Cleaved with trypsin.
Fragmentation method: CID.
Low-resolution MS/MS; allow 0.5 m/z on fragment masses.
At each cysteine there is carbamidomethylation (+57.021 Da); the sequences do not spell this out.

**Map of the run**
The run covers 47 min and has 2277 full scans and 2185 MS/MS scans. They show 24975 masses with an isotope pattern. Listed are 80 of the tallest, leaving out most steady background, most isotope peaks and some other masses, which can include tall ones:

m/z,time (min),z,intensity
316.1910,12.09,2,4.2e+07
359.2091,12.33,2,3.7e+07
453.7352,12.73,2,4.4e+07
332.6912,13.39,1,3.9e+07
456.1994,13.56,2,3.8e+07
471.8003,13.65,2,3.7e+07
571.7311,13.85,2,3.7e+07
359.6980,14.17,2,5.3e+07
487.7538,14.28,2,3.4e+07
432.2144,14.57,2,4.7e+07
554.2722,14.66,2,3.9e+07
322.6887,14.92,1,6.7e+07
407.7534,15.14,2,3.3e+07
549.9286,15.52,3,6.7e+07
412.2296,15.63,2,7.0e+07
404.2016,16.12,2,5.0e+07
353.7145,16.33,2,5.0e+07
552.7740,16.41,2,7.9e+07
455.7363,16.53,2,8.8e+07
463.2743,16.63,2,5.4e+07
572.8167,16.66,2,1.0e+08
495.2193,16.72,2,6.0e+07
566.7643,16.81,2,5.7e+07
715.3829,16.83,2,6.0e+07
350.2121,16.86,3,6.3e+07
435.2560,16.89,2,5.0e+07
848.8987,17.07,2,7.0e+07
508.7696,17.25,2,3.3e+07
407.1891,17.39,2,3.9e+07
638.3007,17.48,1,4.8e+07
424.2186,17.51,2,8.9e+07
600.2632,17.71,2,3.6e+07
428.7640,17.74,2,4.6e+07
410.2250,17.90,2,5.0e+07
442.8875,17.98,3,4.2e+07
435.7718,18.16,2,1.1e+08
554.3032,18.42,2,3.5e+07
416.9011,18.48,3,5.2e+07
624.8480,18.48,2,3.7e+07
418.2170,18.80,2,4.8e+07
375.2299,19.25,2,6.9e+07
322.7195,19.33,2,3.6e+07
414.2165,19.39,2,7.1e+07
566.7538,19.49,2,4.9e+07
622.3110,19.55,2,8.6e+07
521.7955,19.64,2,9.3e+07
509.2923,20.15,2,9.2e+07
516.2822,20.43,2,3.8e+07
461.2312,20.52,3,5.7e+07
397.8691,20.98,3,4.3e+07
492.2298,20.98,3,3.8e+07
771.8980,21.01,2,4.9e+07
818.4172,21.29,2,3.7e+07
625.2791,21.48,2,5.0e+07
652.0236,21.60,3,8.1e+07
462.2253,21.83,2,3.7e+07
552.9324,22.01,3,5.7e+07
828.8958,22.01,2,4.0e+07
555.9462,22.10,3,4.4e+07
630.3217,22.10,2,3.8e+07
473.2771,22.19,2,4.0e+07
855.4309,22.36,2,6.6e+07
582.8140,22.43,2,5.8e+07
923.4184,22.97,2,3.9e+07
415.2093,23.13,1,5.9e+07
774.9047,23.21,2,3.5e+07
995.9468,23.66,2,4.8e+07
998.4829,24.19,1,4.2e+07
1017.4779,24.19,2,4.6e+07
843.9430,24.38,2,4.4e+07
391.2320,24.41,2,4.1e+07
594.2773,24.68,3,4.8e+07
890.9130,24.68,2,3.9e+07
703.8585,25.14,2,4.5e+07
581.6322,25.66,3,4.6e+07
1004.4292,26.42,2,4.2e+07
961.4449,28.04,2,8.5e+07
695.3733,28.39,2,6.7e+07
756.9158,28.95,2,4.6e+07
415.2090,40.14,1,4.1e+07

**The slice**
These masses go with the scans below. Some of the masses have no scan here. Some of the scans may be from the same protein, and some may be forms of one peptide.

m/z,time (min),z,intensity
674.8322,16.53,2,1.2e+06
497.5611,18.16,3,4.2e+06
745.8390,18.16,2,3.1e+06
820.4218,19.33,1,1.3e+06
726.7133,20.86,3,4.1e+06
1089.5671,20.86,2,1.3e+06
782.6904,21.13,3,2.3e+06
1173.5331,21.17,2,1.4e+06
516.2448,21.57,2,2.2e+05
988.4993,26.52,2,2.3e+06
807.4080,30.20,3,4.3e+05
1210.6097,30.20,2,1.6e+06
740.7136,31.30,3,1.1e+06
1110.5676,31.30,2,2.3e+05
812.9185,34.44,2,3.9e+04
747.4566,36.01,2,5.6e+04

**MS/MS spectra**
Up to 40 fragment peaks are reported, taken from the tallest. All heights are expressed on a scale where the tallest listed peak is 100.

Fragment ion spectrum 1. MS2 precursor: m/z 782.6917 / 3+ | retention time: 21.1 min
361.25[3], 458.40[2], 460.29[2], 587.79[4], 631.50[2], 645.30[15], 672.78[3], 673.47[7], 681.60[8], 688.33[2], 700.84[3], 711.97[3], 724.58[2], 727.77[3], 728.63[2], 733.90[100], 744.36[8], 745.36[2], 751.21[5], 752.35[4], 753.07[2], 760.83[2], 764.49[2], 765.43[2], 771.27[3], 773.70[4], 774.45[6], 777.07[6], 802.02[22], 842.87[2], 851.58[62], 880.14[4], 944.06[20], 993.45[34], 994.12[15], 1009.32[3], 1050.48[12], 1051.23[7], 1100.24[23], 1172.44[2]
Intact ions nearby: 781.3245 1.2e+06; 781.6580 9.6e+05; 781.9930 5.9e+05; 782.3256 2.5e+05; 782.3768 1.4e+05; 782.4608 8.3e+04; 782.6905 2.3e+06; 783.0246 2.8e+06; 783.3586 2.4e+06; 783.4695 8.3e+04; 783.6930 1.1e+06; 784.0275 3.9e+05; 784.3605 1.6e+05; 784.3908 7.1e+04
Putative IDs:
1. NHEEEMKEFSNQVVGQVNVE (99%)
Annotation:
361.25	y3
460.29	y4
587.79	b9^2
645.30	y6
733.90	b19^3
744.36	y7
745.36	y7 isotope
802.02	b13^2
851.58	b14^2
944.06	b16^2
993.45	b17^2
1009.32	b8-H2O
1050.48	b18^2
1100.24	b19^2
1172.44	y11

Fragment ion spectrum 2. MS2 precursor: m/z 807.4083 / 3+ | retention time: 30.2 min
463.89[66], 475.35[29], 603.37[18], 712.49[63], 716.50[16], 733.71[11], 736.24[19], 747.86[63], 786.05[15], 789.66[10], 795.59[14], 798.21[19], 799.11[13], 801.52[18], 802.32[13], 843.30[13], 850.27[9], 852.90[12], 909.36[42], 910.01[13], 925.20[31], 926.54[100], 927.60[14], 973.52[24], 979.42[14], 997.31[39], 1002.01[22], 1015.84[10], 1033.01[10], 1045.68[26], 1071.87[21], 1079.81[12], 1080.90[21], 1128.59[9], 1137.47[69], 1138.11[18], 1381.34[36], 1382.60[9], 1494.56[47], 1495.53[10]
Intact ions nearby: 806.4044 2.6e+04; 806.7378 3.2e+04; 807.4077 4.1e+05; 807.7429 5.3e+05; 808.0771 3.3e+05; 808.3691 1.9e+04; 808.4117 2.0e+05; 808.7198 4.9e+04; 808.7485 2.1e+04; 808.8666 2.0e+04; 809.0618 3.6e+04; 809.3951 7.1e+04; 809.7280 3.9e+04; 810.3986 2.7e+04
Putative IDs:
1. ELLSEYDFPGDDLPLIQGSALK (90%)
Annotation:
463.89	y9^2
475.35	y5
603.37	y6
712.49	y14^2
716.50	y7
747.86	b13^2
786.05	y15^2
801.52	p-H2O^3
843.30	y16^2
850.27	b7
852.90	b15^2
909.36	b16^2
925.20	y17^2
926.54	y9
927.60	y9 isotope
973.52	b17^2
979.42	b8-H2O
997.31	b8
1002.01	b18^2
1033.01	y19^2
1045.68	b19^2
1080.90	b20^2 or y20-H2O^2
1128.59	b21-H2O^2
1137.47	b21^2
1381.34	b12
1494.56	b13
1495.53	b13 isotope

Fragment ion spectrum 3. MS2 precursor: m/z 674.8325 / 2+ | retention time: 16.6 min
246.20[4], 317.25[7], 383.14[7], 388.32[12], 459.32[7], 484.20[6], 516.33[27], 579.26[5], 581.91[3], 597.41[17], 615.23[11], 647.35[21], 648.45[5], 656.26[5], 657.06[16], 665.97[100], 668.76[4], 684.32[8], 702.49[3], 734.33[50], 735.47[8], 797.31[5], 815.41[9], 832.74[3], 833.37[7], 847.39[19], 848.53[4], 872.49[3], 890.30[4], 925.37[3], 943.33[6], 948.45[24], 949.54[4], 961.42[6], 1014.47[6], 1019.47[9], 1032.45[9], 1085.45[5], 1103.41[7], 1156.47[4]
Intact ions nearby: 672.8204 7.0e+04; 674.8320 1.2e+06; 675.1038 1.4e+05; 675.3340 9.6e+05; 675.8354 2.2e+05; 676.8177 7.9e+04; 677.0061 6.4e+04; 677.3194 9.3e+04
Putative IDs:
1. AGGGSATLSMGAAAAR (99%)
Annotation:
246.20	y2
317.25	y3
383.14	b6-H2O
388.32	y4
459.32	y5
484.20	b7-H2O
516.33	y6
597.41	b8-H2O
615.23	b8
647.35	y7
648.45	y7 isotope
665.97	p-H2O^2
684.32	b9-H2O
734.33	y8
735.47	y8 isotope
815.41	b10-H2O
833.37	b10
847.39	y9
848.53	y9 isotope
872.49	b11-H2O
890.30	b11
943.33	b12-H2O
948.45	y10
949.54	y10 isotope
961.42	b12
1014.47	b13-H2O
1019.47	y11
1032.45	b13
1085.45	b14-H2O
1103.41	b14
1156.47	b15-H2O

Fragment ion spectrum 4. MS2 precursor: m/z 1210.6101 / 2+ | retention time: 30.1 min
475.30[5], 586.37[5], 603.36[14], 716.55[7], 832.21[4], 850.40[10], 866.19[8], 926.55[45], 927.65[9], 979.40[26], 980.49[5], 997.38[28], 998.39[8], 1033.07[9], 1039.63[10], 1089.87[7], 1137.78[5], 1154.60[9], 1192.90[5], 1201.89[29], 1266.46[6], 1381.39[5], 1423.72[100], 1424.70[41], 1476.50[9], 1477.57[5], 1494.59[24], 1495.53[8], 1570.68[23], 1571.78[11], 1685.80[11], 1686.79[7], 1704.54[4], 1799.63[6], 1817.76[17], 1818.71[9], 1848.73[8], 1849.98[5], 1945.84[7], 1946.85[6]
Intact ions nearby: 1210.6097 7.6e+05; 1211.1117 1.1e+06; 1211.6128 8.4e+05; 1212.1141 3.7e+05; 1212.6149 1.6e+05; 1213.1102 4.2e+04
The same neutral mass as scan 2, in a different charge state and at about the same time. The peaks in common include that scan's b8, b12, b13, y5, y6, y7, y9 and y19^2.
Putative IDs:
1. ELLSEYDFPGDDLPLIQGSALK (99%)
Annotation:
475.30	y5
586.37	y6-NH3
603.36	y6
716.55	y7
832.21	b7-H2O
850.40	b7
926.55	y9
927.65	y9 isotope
979.40	b8-H2O
980.49	b8-H2O isotope
997.38	b8
998.39	b8 isotope
1033.07	y19^2
1039.63	y10
1154.60	y11
1266.46	b11
1381.39	b12
1423.72	y14
1424.70	y14 isotope
1476.50	b13-H2O
1494.59	b13
1495.53	b13 isotope
1570.68	y15
1571.78	y15 isotope
1685.80	y16
1817.76	b16
1818.71	b16 isotope
1848.73	y17
1945.84	b17
1946.85	b17 isotope

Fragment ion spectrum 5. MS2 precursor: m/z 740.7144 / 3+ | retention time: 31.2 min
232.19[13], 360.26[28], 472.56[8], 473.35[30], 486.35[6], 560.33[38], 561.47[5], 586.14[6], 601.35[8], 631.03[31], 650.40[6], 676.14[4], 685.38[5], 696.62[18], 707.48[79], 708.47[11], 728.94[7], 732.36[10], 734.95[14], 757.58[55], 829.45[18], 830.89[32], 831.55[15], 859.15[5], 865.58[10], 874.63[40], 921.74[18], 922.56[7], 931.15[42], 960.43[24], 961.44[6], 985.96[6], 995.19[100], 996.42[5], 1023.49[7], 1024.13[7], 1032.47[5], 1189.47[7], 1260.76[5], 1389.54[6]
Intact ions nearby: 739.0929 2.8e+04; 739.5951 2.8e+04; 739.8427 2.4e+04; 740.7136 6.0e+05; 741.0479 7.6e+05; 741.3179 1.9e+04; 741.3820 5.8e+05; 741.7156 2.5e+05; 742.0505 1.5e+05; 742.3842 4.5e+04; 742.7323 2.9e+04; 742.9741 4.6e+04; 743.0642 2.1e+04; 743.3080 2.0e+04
Putative IDs:
1. DIDKPFIMPIEDVFSIQGR (99%)
Annotation:
232.19	y2
360.26	y3
473.35	y4
560.33	y5
561.47	y5 isotope
586.14	b10^2
631.03	y11^2
650.40	b11^2
696.62	y12^2
707.48	y6
708.47	y6 isotope
734.95	p-H2O^3
757.58	b13^2
829.45	b7
830.89	b14^2
865.58	b15-H2O^2
874.63	b15^2
931.15	b16^2
960.43	b8
961.44	b8 isotope
985.96	b17-H2O^2
995.19	b17^2
1023.49	b18^2
1032.47	y9-H2O
1260.76	y11

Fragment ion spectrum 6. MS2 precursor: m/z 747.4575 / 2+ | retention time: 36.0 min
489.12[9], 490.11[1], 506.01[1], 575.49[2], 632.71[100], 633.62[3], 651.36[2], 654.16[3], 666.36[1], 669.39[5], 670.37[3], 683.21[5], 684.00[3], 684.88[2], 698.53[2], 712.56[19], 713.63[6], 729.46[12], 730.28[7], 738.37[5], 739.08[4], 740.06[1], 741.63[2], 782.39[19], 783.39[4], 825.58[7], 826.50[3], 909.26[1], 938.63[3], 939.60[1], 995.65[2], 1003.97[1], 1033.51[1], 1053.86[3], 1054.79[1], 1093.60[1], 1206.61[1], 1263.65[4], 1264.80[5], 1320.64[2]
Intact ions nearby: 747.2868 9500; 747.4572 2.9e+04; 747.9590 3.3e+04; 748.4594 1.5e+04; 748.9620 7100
Putative IDs:
1. VMPLDILPTLLLR (99%)
Annotation:
632.71	y11^2
669.39	b6
670.37	b6 isotope
712.56	y6
713.63	y6 isotope
782.39	b7
783.39	b7 isotope
825.58	y7
826.50	y7 isotope
938.63	y8
939.60	y8 isotope
1053.86	y9
1054.79	y9 isotope
1263.65	y11

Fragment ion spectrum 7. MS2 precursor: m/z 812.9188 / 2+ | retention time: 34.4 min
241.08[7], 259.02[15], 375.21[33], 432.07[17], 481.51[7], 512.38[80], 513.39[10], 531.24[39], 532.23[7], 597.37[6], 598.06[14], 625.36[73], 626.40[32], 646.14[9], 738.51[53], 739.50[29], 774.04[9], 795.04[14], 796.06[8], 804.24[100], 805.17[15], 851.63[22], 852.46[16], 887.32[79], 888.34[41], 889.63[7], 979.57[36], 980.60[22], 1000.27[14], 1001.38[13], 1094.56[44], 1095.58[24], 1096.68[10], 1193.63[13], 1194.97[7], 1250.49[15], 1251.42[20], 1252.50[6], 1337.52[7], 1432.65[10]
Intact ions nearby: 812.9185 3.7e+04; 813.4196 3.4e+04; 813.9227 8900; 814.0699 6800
Putative IDs:
1. (+42.01)-MEEADRILIHSLR (90%)
Annotation:
375.21	y3
432.07	b3
512.38	y4
513.39	y4 isotope
597.37	y10^2
625.36	y5
626.40	y5 isotope
738.51	y6
739.50	y6 isotope
774.04	b6
804.24	p-H2O^2
851.63	y7
887.32	b7
888.34	b7 isotope
1000.27	b8
1193.63	y10
1250.49	b10
1337.52	b11
1432.65	b12-H2O

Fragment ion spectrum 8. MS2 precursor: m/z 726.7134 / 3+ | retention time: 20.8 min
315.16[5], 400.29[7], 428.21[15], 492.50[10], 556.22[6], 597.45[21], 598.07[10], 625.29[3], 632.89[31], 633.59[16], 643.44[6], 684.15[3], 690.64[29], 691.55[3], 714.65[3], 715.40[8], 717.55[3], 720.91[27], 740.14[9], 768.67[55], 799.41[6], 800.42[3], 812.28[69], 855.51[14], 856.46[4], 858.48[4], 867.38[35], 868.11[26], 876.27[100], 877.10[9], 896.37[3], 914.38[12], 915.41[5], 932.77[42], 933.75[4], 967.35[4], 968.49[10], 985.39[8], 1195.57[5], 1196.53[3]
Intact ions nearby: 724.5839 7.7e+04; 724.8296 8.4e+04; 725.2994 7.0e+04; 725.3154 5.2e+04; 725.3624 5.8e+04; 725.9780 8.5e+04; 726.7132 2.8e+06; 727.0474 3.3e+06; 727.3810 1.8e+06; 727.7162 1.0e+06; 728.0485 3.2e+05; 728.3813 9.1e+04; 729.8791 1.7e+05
Putative IDs:
1. AGDAIQSGVDAPIKPGNALPMR (99%)
Annotation:
315.16	b4
428.21	b5
492.50	y9^2
556.22	b6
597.45	y11^2
625.29	b7-H2O
632.89	y12^2
643.44	b7
690.64	y13^2
720.91	p-H2O^3
740.14	y14^2
768.67	y15^2
799.41	b9
800.42	b9 isotope
812.28	y16^2
855.51	y8
856.46	y8 isotope
876.27	y17^2
896.37	b10-H2O
914.38	b10
915.41	b10 isotope
932.77	y18^2
967.35	b11-H2O
968.49	y19^2
985.39	b11
1195.57	b13
1196.53	b13 isotope

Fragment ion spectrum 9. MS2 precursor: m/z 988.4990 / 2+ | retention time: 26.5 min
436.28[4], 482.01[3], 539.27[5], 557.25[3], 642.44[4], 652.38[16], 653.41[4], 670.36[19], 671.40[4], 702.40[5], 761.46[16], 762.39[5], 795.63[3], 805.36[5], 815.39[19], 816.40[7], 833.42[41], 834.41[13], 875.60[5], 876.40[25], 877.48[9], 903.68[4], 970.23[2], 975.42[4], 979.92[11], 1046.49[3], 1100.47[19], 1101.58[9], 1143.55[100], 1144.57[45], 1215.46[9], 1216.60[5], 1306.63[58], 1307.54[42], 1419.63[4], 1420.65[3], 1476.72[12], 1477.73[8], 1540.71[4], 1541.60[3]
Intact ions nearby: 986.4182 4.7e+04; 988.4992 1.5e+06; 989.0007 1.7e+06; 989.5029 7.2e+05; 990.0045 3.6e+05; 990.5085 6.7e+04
Putative IDs:
1. DIASLGIYPAVDPLDSSSR (99%)
Annotation:
436.28	y4
539.27	b6-H2O
557.25	b6
642.44	a7
652.38	b7-H2O
653.41	b7-H2O isotope
670.36	b7
671.40	b7 isotope
761.46	y7
762.39	y7 isotope
795.63	y15^2
805.36	a8
815.39	b8-H2O
833.42	b8
834.41	b8 isotope
876.40	y8
877.48	y8 isotope
975.42	y9
1046.49	y10
1100.47	b11
1101.58	b11 isotope
1143.55	y11
1144.57	y11 isotope
1215.46	b12
1216.60	b12 isotope
1306.63	y12
1307.54	y12 isotope
1419.63	y13
1420.65	y13 isotope
1476.72	y14
1477.73	y14 isotope
1540.71	b15
1541.60	b15 isotope

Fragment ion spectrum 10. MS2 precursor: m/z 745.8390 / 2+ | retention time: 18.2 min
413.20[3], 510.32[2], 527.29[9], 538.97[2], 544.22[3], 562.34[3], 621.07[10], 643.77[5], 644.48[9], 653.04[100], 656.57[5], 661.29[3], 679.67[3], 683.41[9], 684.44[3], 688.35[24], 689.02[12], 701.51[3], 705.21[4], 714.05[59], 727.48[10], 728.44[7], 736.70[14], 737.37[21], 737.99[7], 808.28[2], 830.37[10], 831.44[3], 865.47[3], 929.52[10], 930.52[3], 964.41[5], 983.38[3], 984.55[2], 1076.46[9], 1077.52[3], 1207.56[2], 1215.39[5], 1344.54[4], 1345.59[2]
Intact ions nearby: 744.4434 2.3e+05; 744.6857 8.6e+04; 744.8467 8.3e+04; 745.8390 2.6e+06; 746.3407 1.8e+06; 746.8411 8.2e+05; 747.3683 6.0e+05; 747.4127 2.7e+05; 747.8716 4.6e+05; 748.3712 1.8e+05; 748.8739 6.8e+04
Putative IDs:
1. DAPMFVM(+15.99)GVNHEK (99%)
Annotation:
413.20	y3
510.32	y4-NH3
527.29	y4
538.97	y9^2
544.22	b5-H2O
562.34	b5
643.77	y11-H2O^2
653.04	y11^2
661.29	b6
683.41	y6
684.44	y6 isotope
688.35	y12^2
736.70	p-H2O^2
808.28	b7
830.37	y7
831.44	y7 isotope
865.47	b8
929.52	y8
930.52	y8 isotope
964.41	b9
1076.46	y9
1077.52	y9 isotope
1207.56	y10
1215.39	b11
1344.54	b12
1345.59	b12 isotope

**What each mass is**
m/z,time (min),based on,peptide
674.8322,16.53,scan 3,AGGGSATLSMGAAAAR
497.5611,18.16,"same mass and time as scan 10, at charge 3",DAPMFVM(+15.99)GVNHEK
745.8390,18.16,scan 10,DAPMFVM(+15.99)GVNHEK
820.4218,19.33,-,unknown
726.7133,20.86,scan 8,AGDAIQSGVDAPIKPGNALPMR
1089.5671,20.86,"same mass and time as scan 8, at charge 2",AGDAIQSGVDAPIKPGNALPMR
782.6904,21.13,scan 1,NHEEEMKEFSNQVVGQVNVE
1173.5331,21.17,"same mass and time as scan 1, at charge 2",NHEEEMKEFSNQVVGQVNVE
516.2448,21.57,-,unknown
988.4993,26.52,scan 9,DIASLGIYPAVDPLDSSSR
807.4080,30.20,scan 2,ELLSEYDFPGDDLPLIQGSALK
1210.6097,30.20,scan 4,ELLSEYDFPGDDLPLIQGSALK
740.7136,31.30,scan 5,DIDKPFIMPIEDVFSIQGR
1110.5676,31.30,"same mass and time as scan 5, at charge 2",DIDKPFIMPIEDVFSIQGR
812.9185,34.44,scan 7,(+42.01)-MEEADRILIHSLR
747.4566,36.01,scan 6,VMPLDILPTLLLR